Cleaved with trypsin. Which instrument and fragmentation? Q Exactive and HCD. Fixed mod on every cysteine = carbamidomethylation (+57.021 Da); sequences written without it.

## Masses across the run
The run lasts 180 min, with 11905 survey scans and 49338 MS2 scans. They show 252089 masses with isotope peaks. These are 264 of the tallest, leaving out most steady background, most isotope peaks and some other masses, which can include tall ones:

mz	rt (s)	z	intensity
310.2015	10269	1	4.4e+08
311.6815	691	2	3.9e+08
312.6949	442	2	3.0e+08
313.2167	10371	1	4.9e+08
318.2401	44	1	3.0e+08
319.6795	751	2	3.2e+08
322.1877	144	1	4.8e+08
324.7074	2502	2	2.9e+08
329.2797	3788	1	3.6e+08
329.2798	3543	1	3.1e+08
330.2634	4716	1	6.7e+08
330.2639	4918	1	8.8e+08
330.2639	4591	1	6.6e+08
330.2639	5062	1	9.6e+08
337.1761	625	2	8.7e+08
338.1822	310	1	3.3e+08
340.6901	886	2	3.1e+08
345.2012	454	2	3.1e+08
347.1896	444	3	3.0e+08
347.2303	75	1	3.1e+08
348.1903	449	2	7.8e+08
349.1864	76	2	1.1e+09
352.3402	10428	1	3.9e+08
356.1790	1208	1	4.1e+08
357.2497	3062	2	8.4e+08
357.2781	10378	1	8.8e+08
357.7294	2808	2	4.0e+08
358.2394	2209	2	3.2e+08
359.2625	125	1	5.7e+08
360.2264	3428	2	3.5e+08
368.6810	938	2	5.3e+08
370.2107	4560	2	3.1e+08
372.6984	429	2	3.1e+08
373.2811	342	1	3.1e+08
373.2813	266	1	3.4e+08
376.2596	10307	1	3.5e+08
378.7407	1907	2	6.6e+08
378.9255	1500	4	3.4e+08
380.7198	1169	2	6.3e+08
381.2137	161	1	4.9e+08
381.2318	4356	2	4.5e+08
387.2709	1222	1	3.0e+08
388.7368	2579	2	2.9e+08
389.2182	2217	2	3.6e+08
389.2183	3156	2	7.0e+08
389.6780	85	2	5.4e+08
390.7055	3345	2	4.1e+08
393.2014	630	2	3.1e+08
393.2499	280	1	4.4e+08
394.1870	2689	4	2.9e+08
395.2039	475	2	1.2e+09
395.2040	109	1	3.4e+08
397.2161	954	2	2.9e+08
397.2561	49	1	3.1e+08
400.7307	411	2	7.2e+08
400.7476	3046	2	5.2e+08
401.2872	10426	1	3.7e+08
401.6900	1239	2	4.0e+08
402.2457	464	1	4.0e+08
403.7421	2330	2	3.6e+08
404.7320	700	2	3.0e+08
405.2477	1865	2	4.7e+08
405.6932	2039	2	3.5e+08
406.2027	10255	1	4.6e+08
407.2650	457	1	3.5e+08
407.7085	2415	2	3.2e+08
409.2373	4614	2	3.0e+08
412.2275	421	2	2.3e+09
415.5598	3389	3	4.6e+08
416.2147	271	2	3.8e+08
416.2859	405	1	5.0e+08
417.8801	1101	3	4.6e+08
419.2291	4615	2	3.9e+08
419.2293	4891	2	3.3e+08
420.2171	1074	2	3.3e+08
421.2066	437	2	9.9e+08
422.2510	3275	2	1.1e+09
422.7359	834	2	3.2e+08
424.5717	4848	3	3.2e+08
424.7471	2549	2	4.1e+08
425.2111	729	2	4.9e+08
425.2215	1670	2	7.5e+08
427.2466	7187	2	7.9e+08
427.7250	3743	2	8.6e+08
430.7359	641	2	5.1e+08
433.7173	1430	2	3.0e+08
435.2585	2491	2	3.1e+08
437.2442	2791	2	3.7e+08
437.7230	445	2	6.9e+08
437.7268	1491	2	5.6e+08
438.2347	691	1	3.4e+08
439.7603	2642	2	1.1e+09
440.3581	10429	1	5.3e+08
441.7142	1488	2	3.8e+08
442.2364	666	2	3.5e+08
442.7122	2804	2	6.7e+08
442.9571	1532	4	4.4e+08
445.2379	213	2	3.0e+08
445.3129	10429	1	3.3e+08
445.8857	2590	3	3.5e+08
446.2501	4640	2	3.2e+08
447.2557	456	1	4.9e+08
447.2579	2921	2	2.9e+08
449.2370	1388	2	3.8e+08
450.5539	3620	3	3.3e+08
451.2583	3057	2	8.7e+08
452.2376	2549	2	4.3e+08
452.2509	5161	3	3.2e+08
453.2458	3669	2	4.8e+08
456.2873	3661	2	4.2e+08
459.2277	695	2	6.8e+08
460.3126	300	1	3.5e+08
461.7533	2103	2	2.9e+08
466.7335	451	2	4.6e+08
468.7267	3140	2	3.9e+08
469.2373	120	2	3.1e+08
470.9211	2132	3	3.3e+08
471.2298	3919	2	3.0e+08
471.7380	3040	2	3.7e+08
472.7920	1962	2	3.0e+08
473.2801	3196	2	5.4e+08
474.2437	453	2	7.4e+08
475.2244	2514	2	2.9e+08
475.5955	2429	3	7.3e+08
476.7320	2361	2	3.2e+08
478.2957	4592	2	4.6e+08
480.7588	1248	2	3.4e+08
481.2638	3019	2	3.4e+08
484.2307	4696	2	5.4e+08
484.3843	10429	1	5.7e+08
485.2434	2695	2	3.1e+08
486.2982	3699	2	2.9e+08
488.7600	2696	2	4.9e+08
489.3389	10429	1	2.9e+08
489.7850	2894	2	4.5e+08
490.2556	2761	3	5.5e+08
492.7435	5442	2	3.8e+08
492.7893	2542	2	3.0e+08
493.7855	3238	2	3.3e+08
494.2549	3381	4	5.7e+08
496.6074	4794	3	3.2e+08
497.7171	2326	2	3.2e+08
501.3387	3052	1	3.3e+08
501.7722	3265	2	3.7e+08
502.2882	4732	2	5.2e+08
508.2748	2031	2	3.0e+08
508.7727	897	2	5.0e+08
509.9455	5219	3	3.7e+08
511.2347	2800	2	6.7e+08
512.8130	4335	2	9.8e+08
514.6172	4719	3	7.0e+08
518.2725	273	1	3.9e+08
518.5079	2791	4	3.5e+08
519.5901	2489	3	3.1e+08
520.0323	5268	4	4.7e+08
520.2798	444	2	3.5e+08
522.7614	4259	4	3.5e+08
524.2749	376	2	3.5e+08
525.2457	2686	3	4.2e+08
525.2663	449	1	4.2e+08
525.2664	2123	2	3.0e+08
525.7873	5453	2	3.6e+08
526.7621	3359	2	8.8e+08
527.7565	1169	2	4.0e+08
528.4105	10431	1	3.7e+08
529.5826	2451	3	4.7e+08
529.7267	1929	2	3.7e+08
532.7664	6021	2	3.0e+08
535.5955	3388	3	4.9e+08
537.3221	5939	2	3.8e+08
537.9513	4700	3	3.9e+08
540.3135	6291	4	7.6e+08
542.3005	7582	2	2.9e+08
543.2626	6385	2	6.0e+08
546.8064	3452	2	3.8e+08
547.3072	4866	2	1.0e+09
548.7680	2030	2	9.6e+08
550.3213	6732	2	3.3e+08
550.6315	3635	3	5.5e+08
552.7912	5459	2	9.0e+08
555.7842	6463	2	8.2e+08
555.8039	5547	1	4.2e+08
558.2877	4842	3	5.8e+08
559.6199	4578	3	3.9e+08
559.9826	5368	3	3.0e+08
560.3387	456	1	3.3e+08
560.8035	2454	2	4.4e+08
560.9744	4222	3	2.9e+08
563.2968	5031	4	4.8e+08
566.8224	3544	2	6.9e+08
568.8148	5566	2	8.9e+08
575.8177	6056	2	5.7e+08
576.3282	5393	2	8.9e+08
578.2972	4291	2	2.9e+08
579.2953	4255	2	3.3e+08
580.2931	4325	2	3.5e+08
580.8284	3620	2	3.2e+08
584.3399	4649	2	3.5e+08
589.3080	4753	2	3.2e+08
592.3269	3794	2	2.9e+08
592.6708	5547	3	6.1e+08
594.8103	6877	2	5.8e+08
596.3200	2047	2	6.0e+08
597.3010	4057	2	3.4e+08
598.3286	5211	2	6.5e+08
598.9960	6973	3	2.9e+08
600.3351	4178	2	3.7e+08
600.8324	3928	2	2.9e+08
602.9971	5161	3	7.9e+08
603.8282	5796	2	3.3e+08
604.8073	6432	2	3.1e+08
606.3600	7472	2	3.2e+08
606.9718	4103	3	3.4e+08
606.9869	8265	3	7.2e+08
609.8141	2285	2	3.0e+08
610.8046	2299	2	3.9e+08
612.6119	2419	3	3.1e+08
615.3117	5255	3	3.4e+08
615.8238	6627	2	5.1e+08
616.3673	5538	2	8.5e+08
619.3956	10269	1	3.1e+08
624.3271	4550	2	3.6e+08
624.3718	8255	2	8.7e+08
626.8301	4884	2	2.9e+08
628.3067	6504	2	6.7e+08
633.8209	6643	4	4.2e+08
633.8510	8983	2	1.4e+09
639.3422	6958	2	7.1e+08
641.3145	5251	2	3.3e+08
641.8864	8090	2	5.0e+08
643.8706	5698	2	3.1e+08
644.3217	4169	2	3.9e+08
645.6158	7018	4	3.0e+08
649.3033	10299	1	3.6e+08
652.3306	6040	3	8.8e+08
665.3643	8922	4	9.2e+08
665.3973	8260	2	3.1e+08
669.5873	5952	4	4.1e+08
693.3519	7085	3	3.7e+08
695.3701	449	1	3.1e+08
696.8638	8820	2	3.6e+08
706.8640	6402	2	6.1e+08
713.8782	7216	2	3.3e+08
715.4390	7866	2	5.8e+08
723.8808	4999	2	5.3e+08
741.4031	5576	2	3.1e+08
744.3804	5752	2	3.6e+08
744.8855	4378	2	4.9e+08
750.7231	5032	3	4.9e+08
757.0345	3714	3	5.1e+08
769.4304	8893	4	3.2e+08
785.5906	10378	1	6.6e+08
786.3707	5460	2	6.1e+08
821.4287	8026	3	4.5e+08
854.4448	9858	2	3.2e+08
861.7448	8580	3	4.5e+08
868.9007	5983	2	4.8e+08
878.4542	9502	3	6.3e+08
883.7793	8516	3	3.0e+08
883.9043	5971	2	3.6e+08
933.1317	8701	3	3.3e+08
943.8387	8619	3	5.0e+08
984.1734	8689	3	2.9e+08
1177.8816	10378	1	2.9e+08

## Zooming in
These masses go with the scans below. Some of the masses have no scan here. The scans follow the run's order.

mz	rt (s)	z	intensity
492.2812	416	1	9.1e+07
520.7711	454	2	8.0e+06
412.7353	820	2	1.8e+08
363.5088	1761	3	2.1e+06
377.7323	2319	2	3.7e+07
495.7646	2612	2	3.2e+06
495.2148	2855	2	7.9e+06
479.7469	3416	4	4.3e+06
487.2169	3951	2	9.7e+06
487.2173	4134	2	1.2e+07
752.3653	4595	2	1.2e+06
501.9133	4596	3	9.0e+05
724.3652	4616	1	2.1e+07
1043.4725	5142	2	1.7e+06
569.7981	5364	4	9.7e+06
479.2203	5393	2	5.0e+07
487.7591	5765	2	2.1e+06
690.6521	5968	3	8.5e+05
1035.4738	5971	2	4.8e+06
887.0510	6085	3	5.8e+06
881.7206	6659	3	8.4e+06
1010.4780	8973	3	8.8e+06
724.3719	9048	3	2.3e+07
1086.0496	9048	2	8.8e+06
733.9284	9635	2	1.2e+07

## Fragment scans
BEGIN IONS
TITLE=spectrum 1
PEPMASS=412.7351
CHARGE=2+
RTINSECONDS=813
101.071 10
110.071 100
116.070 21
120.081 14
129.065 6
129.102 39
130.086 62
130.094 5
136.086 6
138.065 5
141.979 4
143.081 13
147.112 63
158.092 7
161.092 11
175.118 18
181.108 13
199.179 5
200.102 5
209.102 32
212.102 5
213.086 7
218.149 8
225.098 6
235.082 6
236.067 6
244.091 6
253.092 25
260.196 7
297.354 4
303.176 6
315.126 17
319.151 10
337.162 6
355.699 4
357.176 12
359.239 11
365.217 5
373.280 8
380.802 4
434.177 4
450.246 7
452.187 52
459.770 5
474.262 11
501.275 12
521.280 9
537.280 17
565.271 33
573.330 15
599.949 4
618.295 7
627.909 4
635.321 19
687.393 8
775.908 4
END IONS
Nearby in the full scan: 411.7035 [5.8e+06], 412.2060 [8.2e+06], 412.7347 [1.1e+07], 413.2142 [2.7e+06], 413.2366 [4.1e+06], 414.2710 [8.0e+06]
Top hit: HAQDLIK
Match confidence: 99%
Peak labels:
147.11: y(1)
260.20: y(2)
373.28: y(3)
687.39: y(6)
209.10: b(2)
337.16: b(3)
452.19: b(4)
565.27: b(5)
129.10: y(1)-H2O
130.09: y(1)-NH3
319.15: b(3)-H2O
434.18: b(4)-H2O
181.11: a(2)
200.10: int(AQ)
244.09: int(QD)
315.13: int(AQD)
357.18: int(QDL)
101.07: Imm-Q
110.07: Imm-H

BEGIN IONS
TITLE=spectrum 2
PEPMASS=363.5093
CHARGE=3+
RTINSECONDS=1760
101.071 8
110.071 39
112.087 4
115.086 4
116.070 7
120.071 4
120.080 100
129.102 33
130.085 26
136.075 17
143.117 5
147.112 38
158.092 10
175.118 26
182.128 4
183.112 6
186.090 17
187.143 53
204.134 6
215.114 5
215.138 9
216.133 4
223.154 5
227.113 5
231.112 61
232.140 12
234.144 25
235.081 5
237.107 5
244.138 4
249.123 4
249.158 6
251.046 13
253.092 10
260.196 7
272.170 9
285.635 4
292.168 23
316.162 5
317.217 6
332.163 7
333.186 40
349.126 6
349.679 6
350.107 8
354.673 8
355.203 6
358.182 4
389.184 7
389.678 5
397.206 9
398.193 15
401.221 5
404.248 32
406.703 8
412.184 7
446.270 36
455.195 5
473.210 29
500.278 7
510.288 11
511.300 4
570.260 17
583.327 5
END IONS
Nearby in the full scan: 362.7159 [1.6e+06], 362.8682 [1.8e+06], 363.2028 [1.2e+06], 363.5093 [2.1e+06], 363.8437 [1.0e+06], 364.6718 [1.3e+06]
Top hit: EFNDHITGR
Match confidence: 99%
Peak labels:
175.12: y(1)
232.14: y(2)
333.19: y(3)
446.27: y(4)
583.33: y(5)
292.17: y(5)^2+
349.68: y(6)^2+
406.70: y(7)^2+
158.09: y(1)-NH3
215.11: y(2)-NH3
316.16: y(3)-NH3
398.19: y(7)-NH3^2+
249.12: a(2)
110.07: Imm-H
112.09: Imm-R-NH3
120.08: Imm-F
Probable co-eluting peptide: SRNDPISGLK (3+, m/z 362.87): y(1) 147.11, b(2) 244.14, y(2) 260.20, y(3) 317.22, b(3) 358.18, y(4) 404.25, b(4) 473.21, b(5) 570.26

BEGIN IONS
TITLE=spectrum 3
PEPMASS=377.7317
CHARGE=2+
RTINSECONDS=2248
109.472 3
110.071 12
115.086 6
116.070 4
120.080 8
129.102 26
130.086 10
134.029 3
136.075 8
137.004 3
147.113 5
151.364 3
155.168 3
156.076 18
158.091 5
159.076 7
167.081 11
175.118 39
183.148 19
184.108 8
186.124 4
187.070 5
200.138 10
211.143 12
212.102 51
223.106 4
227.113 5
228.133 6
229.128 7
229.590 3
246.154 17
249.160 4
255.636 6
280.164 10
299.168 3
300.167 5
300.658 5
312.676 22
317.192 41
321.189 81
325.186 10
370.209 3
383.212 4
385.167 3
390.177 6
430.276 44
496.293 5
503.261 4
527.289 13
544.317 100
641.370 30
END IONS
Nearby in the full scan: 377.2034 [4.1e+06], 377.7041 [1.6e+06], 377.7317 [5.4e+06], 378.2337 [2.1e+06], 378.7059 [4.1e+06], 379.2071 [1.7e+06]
Top hit: IPNLAAR
Match confidence: 99%
Peak labels:
175.12: y(1)
246.15: y(2)
317.19: y(3)
430.28: y(4)
544.32: y(5)
641.37: y(6)
321.19: y(6)^2+
211.14: b(2)
325.19: b(3)
158.09: y(1)-NH3
229.13: y(2)-NH3
300.17: y(3)-NH3
527.29: y(5)-NH3
312.68: y(6)-NH3^2+
183.15: a(2)
184.11: int(PN-CO)
200.14: int(NL-CO)
212.10: int(PN)
228.13: int(NL)
299.17: int(NLA)
370.21: int(NLAA)

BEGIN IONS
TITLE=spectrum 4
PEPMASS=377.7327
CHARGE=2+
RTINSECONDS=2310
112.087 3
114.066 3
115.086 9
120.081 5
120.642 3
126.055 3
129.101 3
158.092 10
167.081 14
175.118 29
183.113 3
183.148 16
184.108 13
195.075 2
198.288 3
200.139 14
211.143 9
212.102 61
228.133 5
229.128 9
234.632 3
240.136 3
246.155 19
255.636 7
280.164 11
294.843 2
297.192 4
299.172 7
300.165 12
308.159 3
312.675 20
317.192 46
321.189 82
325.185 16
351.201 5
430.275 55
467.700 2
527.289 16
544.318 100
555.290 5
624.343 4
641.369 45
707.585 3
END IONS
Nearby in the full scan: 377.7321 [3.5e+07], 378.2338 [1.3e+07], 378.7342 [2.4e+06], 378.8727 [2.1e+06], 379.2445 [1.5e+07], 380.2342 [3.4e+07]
The same precursor as scan 3. Shared peaks include scan 3's b(3), y(1), y(2), y(3), y(4), y(5), y(6) and y(6)^2+.
Top hit: IPNLAAR
Match confidence: 99%
Peak labels:
175.12: y(1)
246.16: y(2)
317.19: y(3)
430.28: y(4)
544.32: y(5)
641.37: y(6)
321.19: y(6)^2+
211.14: b(2)
325.19: b(3)
158.09: y(1)-NH3
229.13: y(2)-NH3
300.17: y(3)-NH3
527.29: y(5)-NH3
624.34: y(6)-NH3
312.68: y(6)-NH3^2+
308.16: b(3)-NH3
183.15: a(2)
297.19: a(3)
184.11: int(PN-CO)
200.14: int(NL-CO)
212.10: int(PN)
228.13: int(NL)
299.17: int(NLA)
112.09: Imm-R-NH3

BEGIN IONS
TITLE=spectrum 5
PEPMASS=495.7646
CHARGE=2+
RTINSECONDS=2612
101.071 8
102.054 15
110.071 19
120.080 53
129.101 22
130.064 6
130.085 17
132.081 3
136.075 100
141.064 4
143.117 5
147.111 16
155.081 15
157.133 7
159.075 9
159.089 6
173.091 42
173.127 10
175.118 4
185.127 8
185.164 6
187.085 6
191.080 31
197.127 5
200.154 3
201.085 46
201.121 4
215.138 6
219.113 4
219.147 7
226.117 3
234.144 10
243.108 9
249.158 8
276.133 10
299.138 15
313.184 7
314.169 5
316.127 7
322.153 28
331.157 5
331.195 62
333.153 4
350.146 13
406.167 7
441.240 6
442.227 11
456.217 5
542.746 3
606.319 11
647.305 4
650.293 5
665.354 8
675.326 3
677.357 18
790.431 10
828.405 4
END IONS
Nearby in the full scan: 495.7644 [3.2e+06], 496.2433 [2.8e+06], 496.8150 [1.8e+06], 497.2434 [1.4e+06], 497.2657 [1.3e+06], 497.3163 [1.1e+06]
Top hit: AEIAFQPSK
Match confidence: 99%
Peak labels:
147.11: y(1)
234.14: y(2)
331.20: y(3)
606.32: y(5)
677.36: y(6)
201.09: b(2)
314.17: b(3)
129.10: y(1)-H2O
130.09: y(1)-NH3
313.18: y(3)-H2O
441.24: y(4)-H2O
442.23: y(4)-NH3
173.09: a(2)
157.13: int(IA-CO)
185.13: int(IA)
219.11: int(AF)
226.12: int(QP)
276.13: int(FQ)
101.07: Imm-Q
102.05: Imm-E
120.08: Imm-F

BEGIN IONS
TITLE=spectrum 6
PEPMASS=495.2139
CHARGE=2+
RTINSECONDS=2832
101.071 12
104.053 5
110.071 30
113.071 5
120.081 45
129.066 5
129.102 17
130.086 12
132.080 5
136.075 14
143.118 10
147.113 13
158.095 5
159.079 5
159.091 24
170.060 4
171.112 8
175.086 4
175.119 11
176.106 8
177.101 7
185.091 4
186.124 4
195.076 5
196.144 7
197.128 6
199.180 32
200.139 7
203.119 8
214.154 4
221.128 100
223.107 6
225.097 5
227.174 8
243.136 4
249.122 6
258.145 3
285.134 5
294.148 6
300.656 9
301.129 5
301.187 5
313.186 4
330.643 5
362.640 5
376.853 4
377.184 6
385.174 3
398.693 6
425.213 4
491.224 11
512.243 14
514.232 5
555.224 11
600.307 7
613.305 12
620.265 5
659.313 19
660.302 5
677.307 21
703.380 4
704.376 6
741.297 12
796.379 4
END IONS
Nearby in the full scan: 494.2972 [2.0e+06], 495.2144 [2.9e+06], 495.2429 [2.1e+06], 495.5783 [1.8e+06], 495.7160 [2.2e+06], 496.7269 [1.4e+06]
Top hit: TFWNM(ox)M(ox)K
Match confidence: 98%
Peak labels:
147.11: y(1)
294.15: y(2)
555.22: y(4)
741.30: y(5)
249.12: b(2)
129.10: y(1)-H2O
130.09: y(1)-NH3
377.18: y(3)-CH4SO
491.22: y(4)-CH4SO
677.31: y(5)-CH4SO
362.64: y(5)-NH3^2+
221.13: a(2)
104.05: Imm-M
120.08: Imm-F
159.09: Imm-W

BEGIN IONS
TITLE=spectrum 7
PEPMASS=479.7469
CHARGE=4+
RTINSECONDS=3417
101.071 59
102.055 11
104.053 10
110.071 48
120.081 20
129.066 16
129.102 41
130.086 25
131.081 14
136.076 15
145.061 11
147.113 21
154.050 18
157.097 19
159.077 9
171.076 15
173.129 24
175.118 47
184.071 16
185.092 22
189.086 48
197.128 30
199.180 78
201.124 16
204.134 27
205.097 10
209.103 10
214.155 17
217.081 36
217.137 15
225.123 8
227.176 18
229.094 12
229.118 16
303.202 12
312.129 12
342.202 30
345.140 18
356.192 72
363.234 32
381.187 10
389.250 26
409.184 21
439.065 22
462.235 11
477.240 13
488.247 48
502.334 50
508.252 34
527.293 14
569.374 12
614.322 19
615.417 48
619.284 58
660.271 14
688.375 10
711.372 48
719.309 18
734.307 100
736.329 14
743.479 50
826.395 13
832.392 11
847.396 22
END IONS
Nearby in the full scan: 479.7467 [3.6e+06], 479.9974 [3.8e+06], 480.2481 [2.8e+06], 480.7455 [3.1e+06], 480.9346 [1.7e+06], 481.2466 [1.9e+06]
Top hit: NNGLHAEIQIDPSSHVGK
Match confidence: 99%
Peak labels:
147.11: y(1)
204.13: y(2)
303.20: y(3)
527.29: y(5)
614.32: y(6)
711.37: y(7)
356.19: y(7)^2+
826.40: y(8)
229.09: b(2)
736.33: b(7)
129.10: y(1)-H2O
130.09: y(1)-NH3
381.19: b(4)-H2O
719.31: b(7)-NH3
832.39: b(8)-NH3
312.13: int(SSH)
409.18: int(PSSH)
508.25: int(PSSHV)
101.07: Imm-Q
102.06: Imm-E
110.07: Imm-H

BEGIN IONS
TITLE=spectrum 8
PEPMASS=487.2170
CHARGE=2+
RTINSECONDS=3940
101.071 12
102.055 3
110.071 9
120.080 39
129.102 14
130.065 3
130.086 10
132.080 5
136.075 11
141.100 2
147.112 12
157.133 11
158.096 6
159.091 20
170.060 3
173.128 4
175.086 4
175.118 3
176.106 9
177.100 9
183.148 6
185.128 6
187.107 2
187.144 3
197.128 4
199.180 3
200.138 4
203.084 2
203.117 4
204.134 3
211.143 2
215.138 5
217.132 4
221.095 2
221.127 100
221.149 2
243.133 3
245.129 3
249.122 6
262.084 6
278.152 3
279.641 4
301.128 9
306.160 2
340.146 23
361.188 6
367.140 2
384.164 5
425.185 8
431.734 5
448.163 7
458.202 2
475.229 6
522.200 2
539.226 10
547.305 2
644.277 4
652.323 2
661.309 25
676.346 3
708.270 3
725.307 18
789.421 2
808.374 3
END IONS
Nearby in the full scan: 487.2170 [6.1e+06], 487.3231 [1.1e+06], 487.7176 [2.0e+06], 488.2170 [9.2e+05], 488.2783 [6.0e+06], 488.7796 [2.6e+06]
Against scan 6, this peptide measures about 15.99 Da lighter. Shared peaks include scan 6's b(2) and y(1). Moved by the same mass: that scan's y(2) to 278.15, y(4) to 539.23, y(5) to 725.31.
Top hit: TFWNM(ox)MK
Match confidence: 90%
Other contenders: TFWNMM(ox)K (confidence 5%)
Localization is not certain.
Peak labels (best match):
147.11: y(1)
278.15: y(2)
425.19: y(3)
539.23: y(4)
725.31: y(5)
249.12: b(2)
129.10: y(1)-H2O
130.09: y(1)-NH3
361.19: y(3)-CH4SO
475.23: y(4)-CH4SO
522.20: y(4)-NH3
661.31: y(5)-CH4SO
808.37: y(6)-CH4SO
221.13: a(2)
262.08: int(NM(ox))
301.13: int(WN)
448.16: int(WNM(ox))
120.08: Imm-F
159.09: Imm-W

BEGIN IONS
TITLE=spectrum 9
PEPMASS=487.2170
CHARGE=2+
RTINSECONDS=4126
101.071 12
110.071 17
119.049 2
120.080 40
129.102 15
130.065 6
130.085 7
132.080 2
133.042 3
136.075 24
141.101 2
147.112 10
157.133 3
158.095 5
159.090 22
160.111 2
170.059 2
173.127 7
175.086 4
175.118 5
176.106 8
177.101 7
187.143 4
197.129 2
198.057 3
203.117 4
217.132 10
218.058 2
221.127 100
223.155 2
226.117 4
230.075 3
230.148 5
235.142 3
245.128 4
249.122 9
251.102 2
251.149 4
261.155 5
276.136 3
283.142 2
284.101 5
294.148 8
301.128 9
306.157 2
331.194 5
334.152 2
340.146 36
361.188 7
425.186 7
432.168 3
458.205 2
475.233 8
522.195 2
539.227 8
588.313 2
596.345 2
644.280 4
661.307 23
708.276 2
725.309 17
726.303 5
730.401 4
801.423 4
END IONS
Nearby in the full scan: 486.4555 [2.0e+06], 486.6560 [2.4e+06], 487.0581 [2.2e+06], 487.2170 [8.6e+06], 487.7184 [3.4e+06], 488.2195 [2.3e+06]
Same precursor as scan 8, but 3 min later. A modification may sit on another residue here, which would move the fragments between the two sites. The peaks in common include scan 8's b(2), y(1), y(3), y(4) and y(5).
Top hit: TFWNMM(ox)K
Match confidence: 98%
Peak labels:
147.11: y(1)
294.15: y(2)
425.19: y(3)
539.23: y(4)
725.31: y(5)
249.12: b(2)
129.10: y(1)-H2O
130.09: y(1)-NH3
230.15: y(2)-CH4SO
276.14: y(2)-H2O
361.19: y(3)-CH4SO
475.23: y(4)-CH4SO
522.20: y(4)-NH3
661.31: y(5)-CH4SO
708.28: y(5)-NH3
221.13: a(2)
301.13: int(WN)
306.16: int(FW-CO)
334.15: int(FW)
432.17: int(WNM)
120.08: Imm-F
159.09: Imm-W

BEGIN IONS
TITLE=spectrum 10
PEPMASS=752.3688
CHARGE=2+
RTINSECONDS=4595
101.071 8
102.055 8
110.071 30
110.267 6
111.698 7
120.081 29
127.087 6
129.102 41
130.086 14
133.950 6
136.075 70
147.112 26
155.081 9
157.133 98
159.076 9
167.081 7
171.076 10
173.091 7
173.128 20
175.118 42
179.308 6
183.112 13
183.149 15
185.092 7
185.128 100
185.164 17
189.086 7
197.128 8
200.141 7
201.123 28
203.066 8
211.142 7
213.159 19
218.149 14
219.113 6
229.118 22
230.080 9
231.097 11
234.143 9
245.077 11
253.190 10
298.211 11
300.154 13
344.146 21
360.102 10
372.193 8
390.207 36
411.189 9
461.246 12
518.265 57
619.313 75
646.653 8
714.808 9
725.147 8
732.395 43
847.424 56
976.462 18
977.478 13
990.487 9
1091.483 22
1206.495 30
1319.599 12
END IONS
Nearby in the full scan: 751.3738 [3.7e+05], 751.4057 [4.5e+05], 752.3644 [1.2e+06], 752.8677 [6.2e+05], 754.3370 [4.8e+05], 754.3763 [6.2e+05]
Top hit: LALDDEDLTGASQR
Match confidence: 99%
Peak labels:
175.12: y(1)
390.21: y(3)
461.25: y(4)
518.27: y(5)
619.31: y(6)
732.40: y(7)
847.42: y(8)
976.46: y(9)
1091.48: y(10)
1319.60: y(12)
185.13: b(2)
298.21: b(3)
372.19: y(3)-H2O
157.13: a(2)
159.08: int(TG)
201.12: int(LD-CO)
229.12: int(LD)
245.08: int(DE)
300.15: int(ALD)
360.10: int(DDE)
101.07: Imm-Q
102.06: Imm-E

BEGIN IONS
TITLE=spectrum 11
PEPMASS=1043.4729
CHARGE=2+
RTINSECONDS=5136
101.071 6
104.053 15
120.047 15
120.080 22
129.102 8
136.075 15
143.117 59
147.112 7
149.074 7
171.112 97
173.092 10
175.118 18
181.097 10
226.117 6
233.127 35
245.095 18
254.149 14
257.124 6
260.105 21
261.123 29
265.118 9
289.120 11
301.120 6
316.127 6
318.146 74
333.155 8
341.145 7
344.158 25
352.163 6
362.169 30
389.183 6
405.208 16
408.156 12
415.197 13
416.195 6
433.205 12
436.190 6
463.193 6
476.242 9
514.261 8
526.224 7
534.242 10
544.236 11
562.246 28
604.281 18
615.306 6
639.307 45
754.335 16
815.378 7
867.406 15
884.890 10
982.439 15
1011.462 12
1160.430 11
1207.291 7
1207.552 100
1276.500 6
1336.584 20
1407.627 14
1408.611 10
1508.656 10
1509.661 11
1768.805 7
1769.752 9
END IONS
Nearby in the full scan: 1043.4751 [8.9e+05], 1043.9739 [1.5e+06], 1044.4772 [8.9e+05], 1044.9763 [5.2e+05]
Top hit: GIM(ox)PYTAEPQDIDYATER
Match confidence: 99%
Peak labels:
175.12: y(1)
405.21: y(3)
476.24: y(4)
639.31: y(5)
754.34: y(6)
867.41: y(7)
982.44: y(8)
1207.55: y(10)
604.28: y(10)^2+
1336.58: y(11)
1407.63: y(12)
1508.66: y(13)
1768.81: y(15)
884.89: y(15)^2+
171.11: b(2)
318.15: b(3)
415.20: b(4)
254.15: b(3)-CH4SO
514.26: b(5)-CH4SO
615.31: b(6)-CH4SO
143.12: a(2)
1011.46: prec-CH4SO^2+
173.09: int(TA)
226.12: int(PQ)
245.10: int(M(ox)P)
261.12: int(IM(ox))
265.12: int(YT)
341.15: int(PQD)
344.16: int(PYT-H2O)
362.17: int(PYT)
408.16: int(M(ox)PY)
433.21: int(PYTA)
562.25: int(PYTAE)
101.07: Imm-Q
104.05: Imm-M
136.08: Imm-Y
1509.66: y(13) M+1

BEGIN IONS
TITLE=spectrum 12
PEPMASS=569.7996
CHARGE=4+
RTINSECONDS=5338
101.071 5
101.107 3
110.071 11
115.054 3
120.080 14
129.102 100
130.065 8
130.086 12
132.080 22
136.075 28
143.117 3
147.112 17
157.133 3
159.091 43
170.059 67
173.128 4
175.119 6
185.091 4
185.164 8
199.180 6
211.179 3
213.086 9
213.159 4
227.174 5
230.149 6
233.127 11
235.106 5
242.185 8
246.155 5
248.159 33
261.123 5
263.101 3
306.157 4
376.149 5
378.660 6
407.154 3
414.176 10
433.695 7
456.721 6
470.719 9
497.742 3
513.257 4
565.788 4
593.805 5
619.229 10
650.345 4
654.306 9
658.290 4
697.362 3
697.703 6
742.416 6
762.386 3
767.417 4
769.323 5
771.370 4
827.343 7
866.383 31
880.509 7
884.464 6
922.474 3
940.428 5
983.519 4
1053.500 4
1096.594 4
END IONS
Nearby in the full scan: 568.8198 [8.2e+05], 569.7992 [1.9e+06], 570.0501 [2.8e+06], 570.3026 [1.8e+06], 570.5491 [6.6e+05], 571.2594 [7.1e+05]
Top hit: WGERPM(ox)ALIVLKPDYQDTK
Match confidence: 90%
Peak labels:
147.11: y(1)
248.16: y(2)
654.31: y(5)
769.32: y(6)
866.38: y(7)
433.70: y(7)^2+
497.74: y(8)^2+
697.36: y(18)^3+
129.10: y(1)-H2O
130.09: y(1)-NH3
230.15: y(2)-H2O
378.66: b(6)-NH3^2+
827.34: b(7)-NH3
414.18: b(7)-NH3^2+
940.43: b(8)-NH3
470.72: b(8)-NH3^2+
884.46: b(15)-H2O^2+
376.15: int(PDY)
407.15: int(DYQ)
619.23: int(PDYQD)
101.07: Imm-Q
101.11: Imm-K
136.08: Imm-Y
159.09: Imm-W
697.70: y(18)^3+ M+1

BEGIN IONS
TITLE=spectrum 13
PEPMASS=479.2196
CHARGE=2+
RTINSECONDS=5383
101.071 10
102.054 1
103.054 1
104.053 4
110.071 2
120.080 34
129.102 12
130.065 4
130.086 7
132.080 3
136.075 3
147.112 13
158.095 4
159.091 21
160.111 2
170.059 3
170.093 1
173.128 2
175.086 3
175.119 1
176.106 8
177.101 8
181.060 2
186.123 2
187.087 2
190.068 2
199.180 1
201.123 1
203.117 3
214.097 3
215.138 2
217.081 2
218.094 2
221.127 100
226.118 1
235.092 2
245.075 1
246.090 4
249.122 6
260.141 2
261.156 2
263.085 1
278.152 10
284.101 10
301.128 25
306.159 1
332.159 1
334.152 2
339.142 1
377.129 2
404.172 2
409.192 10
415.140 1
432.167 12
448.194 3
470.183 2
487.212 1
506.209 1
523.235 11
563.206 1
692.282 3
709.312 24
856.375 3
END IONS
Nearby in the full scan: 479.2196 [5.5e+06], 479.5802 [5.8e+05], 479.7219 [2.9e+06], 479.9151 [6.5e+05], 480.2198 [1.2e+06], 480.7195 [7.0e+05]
Compared with scan 8, this peptide measures about 15.99 Da lighter. Shared peaks include scan 8's b(2), y(1) and y(2). Moved by the same mass: that scan's y(3) to 409.19, y(4) to 523.24, y(5) to 709.31.
Top hit: TFWNMMK
Match confidence: 99%
Peak labels:
147.11: y(1)
278.15: y(2)
409.19: y(3)
523.24: y(4)
709.31: y(5)
856.38: y(6)
249.12: b(2)
129.10: y(1)-H2O
130.09: y(1)-NH3
260.14: y(2)-H2O
506.21: y(4)-NH3
692.28: y(5)-NH3
221.13: a(2)
218.09: int(NM-CO)
235.09: int(MM-CO)
246.09: int(NM)
263.09: int(MM)
301.13: int(WN)
306.16: int(FW-CO)
334.15: int(FW)
377.13: int(NMM)
432.17: int(WNM)
448.19: int(FWN)
563.21: int(WNMM)
104.05: Imm-M
120.08: Imm-F
159.09: Imm-W

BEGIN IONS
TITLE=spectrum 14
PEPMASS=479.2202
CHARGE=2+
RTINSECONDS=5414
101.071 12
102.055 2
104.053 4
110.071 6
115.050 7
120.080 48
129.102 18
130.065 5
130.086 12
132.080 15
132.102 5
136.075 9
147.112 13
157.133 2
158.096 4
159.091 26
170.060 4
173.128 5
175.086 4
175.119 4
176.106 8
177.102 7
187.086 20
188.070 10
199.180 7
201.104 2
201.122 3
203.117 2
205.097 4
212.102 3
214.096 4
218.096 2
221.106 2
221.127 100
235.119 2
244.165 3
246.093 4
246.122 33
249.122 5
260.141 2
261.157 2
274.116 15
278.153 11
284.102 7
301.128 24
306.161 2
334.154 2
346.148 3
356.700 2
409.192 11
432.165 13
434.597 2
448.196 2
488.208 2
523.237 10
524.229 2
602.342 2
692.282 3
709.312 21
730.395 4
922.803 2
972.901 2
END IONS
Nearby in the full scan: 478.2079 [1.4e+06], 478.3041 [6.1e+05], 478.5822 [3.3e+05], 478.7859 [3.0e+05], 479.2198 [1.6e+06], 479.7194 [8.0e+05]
The same precursor as scan 13. Shared peaks include scan 13's b(2), y(1), y(2), y(3), y(4) and y(5).
Top hit: TFWNMMK
Match confidence: 99%
Peak labels:
147.11: y(1)
278.15: y(2)
409.19: y(3)
523.24: y(4)
709.31: y(5)
249.12: b(2)
129.10: y(1)-H2O
130.09: y(1)-NH3
260.14: y(2)-H2O
692.28: y(5)-NH3
221.13: a(2)
301.13: int(WN)
306.16: int(FW-CO)
334.15: int(FW)
432.17: int(WNM)
448.20: int(FWN)
104.05: Imm-M
120.08: Imm-F
159.09: Imm-W

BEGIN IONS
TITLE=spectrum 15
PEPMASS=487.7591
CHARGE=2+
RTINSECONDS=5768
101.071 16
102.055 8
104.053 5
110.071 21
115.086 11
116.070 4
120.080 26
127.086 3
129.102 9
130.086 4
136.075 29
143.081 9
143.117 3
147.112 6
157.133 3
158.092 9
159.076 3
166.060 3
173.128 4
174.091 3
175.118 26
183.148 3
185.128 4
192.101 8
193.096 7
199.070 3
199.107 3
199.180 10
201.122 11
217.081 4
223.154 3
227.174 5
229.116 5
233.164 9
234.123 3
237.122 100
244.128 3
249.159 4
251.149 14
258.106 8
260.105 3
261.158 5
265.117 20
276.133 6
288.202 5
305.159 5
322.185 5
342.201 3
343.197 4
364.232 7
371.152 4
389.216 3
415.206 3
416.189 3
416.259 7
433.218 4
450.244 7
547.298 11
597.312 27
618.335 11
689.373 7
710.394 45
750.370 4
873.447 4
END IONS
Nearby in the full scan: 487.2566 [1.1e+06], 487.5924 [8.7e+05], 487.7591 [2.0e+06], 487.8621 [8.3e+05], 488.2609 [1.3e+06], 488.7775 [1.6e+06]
Top hit: TYLFQFR
Match confidence: 99%
Peak labels:
175.12: y(1)
322.19: y(2)
450.24: y(3)
597.31: y(4)
710.39: y(5)
265.12: b(2)
158.09: y(1)-NH3
305.16: y(2)-NH3
433.22: y(3)-NH3
237.12: a(2)
233.16: int(LF-CO)
261.16: int(LF)
276.13: int(FQ)
389.22: int(LFQ)
101.07: Imm-Q
120.08: Imm-F
136.08: Imm-Y

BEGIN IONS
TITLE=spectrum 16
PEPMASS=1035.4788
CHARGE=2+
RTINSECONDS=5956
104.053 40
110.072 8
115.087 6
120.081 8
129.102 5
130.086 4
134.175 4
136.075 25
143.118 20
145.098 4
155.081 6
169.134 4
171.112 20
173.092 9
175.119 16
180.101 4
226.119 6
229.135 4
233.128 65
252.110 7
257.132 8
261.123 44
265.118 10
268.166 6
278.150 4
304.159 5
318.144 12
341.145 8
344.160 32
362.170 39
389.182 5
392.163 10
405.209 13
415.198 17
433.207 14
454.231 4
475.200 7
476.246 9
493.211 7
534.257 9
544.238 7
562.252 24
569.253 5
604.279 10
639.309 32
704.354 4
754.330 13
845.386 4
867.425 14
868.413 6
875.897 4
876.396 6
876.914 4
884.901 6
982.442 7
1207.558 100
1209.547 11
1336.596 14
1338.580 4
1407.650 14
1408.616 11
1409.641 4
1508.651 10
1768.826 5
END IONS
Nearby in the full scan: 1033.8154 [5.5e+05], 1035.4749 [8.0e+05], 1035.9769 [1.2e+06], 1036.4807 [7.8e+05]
Compared with scan 11, this peptide measures about 15.99 Da lighter. Shared peaks include scan 11's y(7), y(8), y(10), y(10)^2+, y(11), y(12), y(15) and y(15)^2+.
Top hit: GIMPYTAEPQDIDYATER
Match confidence: 99%
Peak labels:
175.12: y(1)
304.16: y(2)
405.21: y(3)
476.25: y(4)
639.31: y(5)
754.33: y(6)
867.43: y(7)
982.44: y(8)
1207.56: y(10)
604.28: y(10)^2+
1336.60: y(11)
1407.65: y(12)
1768.83: y(15)
884.90: y(15)^2+
171.11: b(2)
875.90: y(15)-H2O^2+
876.40: y(15)-NH3^2+
845.39: b(8)-H2O
143.12: a(2)
145.10: int(TA-CO)
155.08: int(TA-H2O)
173.09: int(TA)
226.12: int(PQ)
233.13: int(PY-CO)
261.12: int(PY)
265.12: int(YT)
341.15: int(PQD)
344.16: int(PYT-H2O)
362.17: int(PYT)
392.16: int(MPY)
433.21: int(PYTA)
454.23: int(PQDI)
493.21: int(MPYT)
562.25: int(PYTAE)
569.25: int(PQDID)
104.05: Imm-M
136.08: Imm-Y

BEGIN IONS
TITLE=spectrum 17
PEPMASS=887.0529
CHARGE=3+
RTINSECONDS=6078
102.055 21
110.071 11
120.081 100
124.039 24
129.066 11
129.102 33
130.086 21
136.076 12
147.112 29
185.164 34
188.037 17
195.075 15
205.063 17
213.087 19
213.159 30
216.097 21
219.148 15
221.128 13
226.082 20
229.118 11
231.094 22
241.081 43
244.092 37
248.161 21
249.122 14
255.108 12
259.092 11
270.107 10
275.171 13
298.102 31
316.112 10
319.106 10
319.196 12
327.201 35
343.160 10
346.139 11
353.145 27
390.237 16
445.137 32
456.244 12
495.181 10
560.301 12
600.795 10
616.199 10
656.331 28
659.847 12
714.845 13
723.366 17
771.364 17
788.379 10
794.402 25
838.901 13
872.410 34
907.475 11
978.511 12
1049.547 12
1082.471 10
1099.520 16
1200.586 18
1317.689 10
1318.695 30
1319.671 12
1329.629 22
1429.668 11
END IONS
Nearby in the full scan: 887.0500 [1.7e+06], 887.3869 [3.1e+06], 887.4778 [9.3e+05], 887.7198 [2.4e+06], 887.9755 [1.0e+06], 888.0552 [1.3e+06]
Top hit: EEGM(ox)NGSDFTFVETNLTDHEAATK
Match confidence: 99%
Peak labels:
147.11: y(1)
248.16: y(2)
319.20: y(3)
390.24: y(4)
656.33: y(6)
771.36: y(7)
872.41: y(8)
1099.52: y(10)
1200.59: y(11)
600.80: y(11)^2+
1329.63: y(12)
714.85: y(13)^2+
788.38: y(14)^2+
838.90: y(15)^2+
259.09: b(2)
316.11: b(3)
129.10: y(1)-H2O
130.09: y(1)-NH3
241.08: b(2)-H2O
298.10: b(3)-H2O
445.14: b(4)-H2O
616.20: b(6)-H2O
102.06: a(1)
231.09: a(2)
205.06: int(GM(ox))
216.10: int(TN)
221.13: int(FT-CO)
229.12: int(VE)
249.12: int(FT)
319.11: int(GM(ox)N)
110.07: Imm-H
120.08: Imm-F

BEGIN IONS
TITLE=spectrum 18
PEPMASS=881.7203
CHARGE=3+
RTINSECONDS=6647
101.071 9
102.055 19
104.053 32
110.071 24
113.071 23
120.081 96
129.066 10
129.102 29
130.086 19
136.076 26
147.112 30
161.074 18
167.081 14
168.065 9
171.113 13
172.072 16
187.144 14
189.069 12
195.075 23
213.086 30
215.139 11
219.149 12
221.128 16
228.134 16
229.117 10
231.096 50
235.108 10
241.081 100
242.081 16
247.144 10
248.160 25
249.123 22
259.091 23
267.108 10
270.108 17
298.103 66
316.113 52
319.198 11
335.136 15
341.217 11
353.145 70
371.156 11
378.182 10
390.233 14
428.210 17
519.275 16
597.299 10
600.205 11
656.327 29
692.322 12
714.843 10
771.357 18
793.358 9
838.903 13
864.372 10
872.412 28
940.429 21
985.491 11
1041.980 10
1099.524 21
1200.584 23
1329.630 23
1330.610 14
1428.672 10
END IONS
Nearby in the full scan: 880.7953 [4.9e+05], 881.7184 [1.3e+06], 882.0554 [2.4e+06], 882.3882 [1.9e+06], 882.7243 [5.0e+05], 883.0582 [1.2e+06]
Relative to scan 17, the neutral mass is about 16.00 Da lighter. The peaks in common include scan 17's y(6), y(7), y(8), y(10), y(11), y(12), y(13)^2+ and y(15)^2+.
Top hit: EEGMNGSDFTFVETNLTDHEAATK
Match confidence: 99%
Peak labels:
147.11: y(1)
248.16: y(2)
319.20: y(3)
390.23: y(4)
519.28: y(5)
656.33: y(6)
771.36: y(7)
872.41: y(8)
985.49: y(9)
1099.52: y(10)
1200.58: y(11)
1329.63: y(12)
1428.67: y(13)
714.84: y(13)^2+
838.90: y(15)^2+
1041.98: y(19)^2+
259.09: b(2)
316.11: b(3)
129.10: y(1)-H2O
130.09: y(1)-NH3
241.08: b(2)-H2O
298.10: b(3)-H2O
600.21: b(6)-H2O
102.06: a(1)
231.10: a(2)
161.07: int(GM-CO)
172.07: int(NG)
187.14: int(LT-CO)
189.07: int(GM)
215.14: int(LT)
219.15: int(FV-CO)
221.13: int(FT-CO)
228.13: int(NL)
229.12: int(VE)
247.14: int(FV)
249.12: int(FT)
267.11: int(HE)
104.05: Imm-M
110.07: Imm-H
120.08: Imm-F

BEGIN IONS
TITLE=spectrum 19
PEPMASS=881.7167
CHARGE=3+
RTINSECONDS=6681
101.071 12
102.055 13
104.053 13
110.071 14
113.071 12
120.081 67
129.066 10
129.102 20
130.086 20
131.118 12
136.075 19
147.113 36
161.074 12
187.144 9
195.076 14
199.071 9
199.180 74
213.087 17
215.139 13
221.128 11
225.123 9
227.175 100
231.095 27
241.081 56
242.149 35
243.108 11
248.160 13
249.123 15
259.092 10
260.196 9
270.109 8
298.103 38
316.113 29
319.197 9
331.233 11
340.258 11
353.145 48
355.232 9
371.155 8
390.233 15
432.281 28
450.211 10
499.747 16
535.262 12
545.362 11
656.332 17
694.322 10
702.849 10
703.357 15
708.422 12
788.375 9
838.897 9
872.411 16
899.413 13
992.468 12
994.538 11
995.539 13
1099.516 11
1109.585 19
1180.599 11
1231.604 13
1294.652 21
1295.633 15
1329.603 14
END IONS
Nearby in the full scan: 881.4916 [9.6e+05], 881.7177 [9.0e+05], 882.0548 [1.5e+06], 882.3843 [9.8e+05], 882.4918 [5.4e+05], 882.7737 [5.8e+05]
Same precursor as scan 18. Recurring here: scan 18's y(2), y(3), y(4), y(6), y(8), y(10), y(12) and y(15)^2+.
Top hit: EEGMNGSDFTFVETNLTDHEAATK
Match confidence: 99%
Peak labels:
147.11: y(1)
248.16: y(2)
319.20: y(3)
390.23: y(4)
656.33: y(6)
872.41: y(8)
1099.52: y(10)
1329.60: y(12)
788.38: y(14)^2+
838.90: y(15)^2+
259.09: b(2)
316.11: b(3)
129.10: y(1)-H2O
130.09: y(1)-NH3
241.08: b(2)-H2O
298.10: b(3)-H2O
102.06: a(1)
231.10: a(2)
104.05: Imm-M
110.07: Imm-H
120.08: Imm-F

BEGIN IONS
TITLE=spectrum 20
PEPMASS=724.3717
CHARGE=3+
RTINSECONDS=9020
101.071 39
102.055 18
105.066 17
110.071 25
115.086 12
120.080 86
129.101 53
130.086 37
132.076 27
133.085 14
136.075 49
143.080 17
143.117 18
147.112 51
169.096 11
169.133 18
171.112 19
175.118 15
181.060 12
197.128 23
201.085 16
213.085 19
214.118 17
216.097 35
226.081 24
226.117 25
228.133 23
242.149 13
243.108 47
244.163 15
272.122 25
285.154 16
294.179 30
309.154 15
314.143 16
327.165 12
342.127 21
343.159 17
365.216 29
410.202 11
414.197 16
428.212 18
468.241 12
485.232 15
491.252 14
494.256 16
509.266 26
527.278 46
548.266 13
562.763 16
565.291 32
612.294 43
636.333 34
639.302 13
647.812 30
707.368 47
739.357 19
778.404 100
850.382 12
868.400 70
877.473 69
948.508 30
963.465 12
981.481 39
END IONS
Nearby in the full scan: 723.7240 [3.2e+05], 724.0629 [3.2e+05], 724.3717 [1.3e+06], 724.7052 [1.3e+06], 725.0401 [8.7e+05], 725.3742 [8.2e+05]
Top hit: VPQTTPDEINQAVAAAAEAFK
Match confidence: 95%
Other contenders: PVQTTPDEINQAVAAAAEAFK (confidence 5%)
The peaks leave doubt about the order of one residue pair.
Peak labels (best match):
147.11: y(1)
294.18: y(2)
365.22: y(3)
494.26: y(4)
565.29: y(5)
636.33: y(6)
707.37: y(7)
778.40: y(8)
877.47: y(9)
948.51: y(10)
197.13: b(2)
527.28: b(5)
739.36: b(7)
868.40: b(8)
981.48: b(9)
129.10: y(1)-H2O
130.09: y(1)-NH3
548.27: y(5)-NH3
509.27: b(5)-H2O
850.38: b(8)-H2O
963.47: b(9)-H2O
169.13: a(2)
115.09: int(AA-CO)
143.08: int(AA)
143.12: int(AV-CO)
171.11: int(AV)
201.09: int(AE)
213.09: int(PD)
214.12: int(AAA)
226.12: int(PQ)
228.13: int(IN)
242.15: int(AVA)
243.11: int(NQ)
272.12: int(AAE)
285.15: int(AAAA)
309.15: int(PQT-H2O)
314.14: int(NQA)
327.17: int(PQT)
342.13: int(PDE)
343.16: int(AAAE)
428.21: int(PQTT)
485.23: int(EINQ)
101.07: Imm-Q
102.06: Imm-E
120.08: Imm-F

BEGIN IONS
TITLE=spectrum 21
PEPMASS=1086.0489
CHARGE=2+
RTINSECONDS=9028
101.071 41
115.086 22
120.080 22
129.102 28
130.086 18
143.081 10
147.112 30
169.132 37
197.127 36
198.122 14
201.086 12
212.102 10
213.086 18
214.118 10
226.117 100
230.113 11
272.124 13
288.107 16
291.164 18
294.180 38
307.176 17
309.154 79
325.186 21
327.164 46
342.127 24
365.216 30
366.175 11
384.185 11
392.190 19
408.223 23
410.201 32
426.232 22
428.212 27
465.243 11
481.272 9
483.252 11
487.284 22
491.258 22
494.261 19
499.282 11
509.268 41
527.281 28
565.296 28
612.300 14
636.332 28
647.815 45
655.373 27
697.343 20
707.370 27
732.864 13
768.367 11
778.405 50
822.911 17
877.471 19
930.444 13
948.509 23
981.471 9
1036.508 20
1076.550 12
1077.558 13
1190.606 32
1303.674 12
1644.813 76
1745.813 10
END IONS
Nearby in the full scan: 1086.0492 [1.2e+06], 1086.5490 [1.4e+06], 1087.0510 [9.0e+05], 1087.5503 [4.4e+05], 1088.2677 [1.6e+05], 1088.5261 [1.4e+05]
Same neutral mass as scan 20, at another charge and at about the same time. Recurring here: that scan's y(3), y(4), y(5), y(6), y(7), y(8), y(9) and y(10).
Top hit: VPQTTPDEINQAVAAAAEAFK
Match confidence: 99%
Peak labels:
147.11: y(1)
294.18: y(2)
365.22: y(3)
494.26: y(4)
565.30: y(5)
636.33: y(6)
707.37: y(7)
778.41: y(8)
877.47: y(9)
948.51: y(10)
1190.61: y(12)
1644.81: y(16)
822.91: y(16)^2+
1036.51: y(20)^2+
197.13: b(2)
325.19: b(3)
426.23: b(4)
527.28: b(5)
981.47: b(9)
129.10: y(1)-H2O
130.09: y(1)-NH3
307.18: b(3)-H2O
408.22: b(4)-H2O
509.27: b(5)-H2O
169.13: a(2)
499.28: a(5)
115.09: int(AA-CO)
143.08: int(AA)
198.12: int(PQ-CO)
201.09: int(AE)
212.10: int(QT-H2O)
213.09: int(PD)
214.12: int(AAA)
226.12: int(PQ)
230.11: int(QT)
272.12: int(AAE)
309.15: int(PQT-H2O)
327.16: int(PQT)
342.13: int(PDE)
428.21: int(PQTT)
101.07: Imm-Q
120.08: Imm-F

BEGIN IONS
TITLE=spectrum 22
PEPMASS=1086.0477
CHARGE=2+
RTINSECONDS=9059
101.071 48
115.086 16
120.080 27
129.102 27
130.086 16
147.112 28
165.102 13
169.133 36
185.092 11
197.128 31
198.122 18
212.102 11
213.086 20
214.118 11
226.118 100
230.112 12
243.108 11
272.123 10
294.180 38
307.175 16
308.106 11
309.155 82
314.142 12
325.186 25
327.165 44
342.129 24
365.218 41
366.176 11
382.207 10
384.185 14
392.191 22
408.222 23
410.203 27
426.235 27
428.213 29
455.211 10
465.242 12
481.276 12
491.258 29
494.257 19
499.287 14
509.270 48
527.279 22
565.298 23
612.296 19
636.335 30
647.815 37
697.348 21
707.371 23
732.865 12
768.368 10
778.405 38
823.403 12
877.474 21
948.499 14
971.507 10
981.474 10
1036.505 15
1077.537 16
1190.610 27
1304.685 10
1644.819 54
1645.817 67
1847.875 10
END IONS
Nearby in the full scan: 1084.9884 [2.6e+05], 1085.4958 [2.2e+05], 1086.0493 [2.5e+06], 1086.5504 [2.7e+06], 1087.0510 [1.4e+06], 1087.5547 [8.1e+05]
Same precursor as scan 21. The peaks in common include scan 21's y(6), y(7), y(8), y(9), y(10), y(12), y(16) and y(20)^2+.
Top hit: VPQTTPDEINQAVAAAAEAFK
Match confidence: 99%
Peak labels:
147.11: y(1)
294.18: y(2)
365.22: y(3)
494.26: y(4)
565.30: y(5)
636.34: y(6)
707.37: y(7)
778.41: y(8)
877.47: y(9)
948.50: y(10)
1190.61: y(12)
1644.82: y(16)
1036.51: y(20)^2+
197.13: b(2)
325.19: b(3)
426.24: b(4)
527.28: b(5)
981.47: b(9)
129.10: y(1)-H2O
130.09: y(1)-NH3
307.18: b(3)-H2O
408.22: b(4)-H2O
509.27: b(5)-H2O
169.13: a(2)
499.29: a(5)
1077.54: prec-NH3^2+
185.09: int(PD-CO)
198.12: int(PQ-CO)
212.10: int(QT-H2O)
213.09: int(PD)
214.12: int(AAA)
226.12: int(PQ)
230.11: int(QT)
243.11: int(NQ)
272.12: int(AAE)
309.16: int(PQT-H2O)
314.14: int(NQA)
327.17: int(PQT)
342.13: int(PDE)
428.21: int(PQTT)
455.21: int(PDEI)
101.07: Imm-Q
120.08: Imm-F
1645.82: y(16) M+1

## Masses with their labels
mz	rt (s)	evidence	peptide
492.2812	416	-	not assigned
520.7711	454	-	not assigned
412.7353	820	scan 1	HAQDLIK
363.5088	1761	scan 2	EFNDHITGR
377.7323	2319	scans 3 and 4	IPNLAAR
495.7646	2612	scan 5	AEIAFQPSK
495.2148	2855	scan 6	TFWNM(ox)M(ox)K
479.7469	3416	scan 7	NNGLHAEIQIDPSSHVGK
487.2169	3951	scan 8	TFWNM(ox)MK (site uncertain)
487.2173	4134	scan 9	TFWNMM(ox)K
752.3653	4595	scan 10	LALDDEDLTGASQR
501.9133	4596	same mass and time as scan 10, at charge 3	LALDDEDLTGASQR
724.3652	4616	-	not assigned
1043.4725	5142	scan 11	GIM(ox)PYTAEPQDIDYATER
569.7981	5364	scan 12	WGERPM(ox)ALIVLKPDYQDTK
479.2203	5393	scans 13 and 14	TFWNMMK
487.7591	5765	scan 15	TYLFQFR
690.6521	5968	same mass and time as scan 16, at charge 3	GIMPYTAEPQDIDYATER
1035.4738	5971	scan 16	GIMPYTAEPQDIDYATER
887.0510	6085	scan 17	EEGM(ox)NGSDFTFVETNLTDHEAATK
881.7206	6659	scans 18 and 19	EEGMNGSDFTFVETNLTDHEAATK
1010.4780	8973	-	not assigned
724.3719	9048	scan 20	VPQTTPDEINQAVAAAAEAFK
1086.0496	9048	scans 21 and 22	VPQTTPDEINQAVAAAAEAFK
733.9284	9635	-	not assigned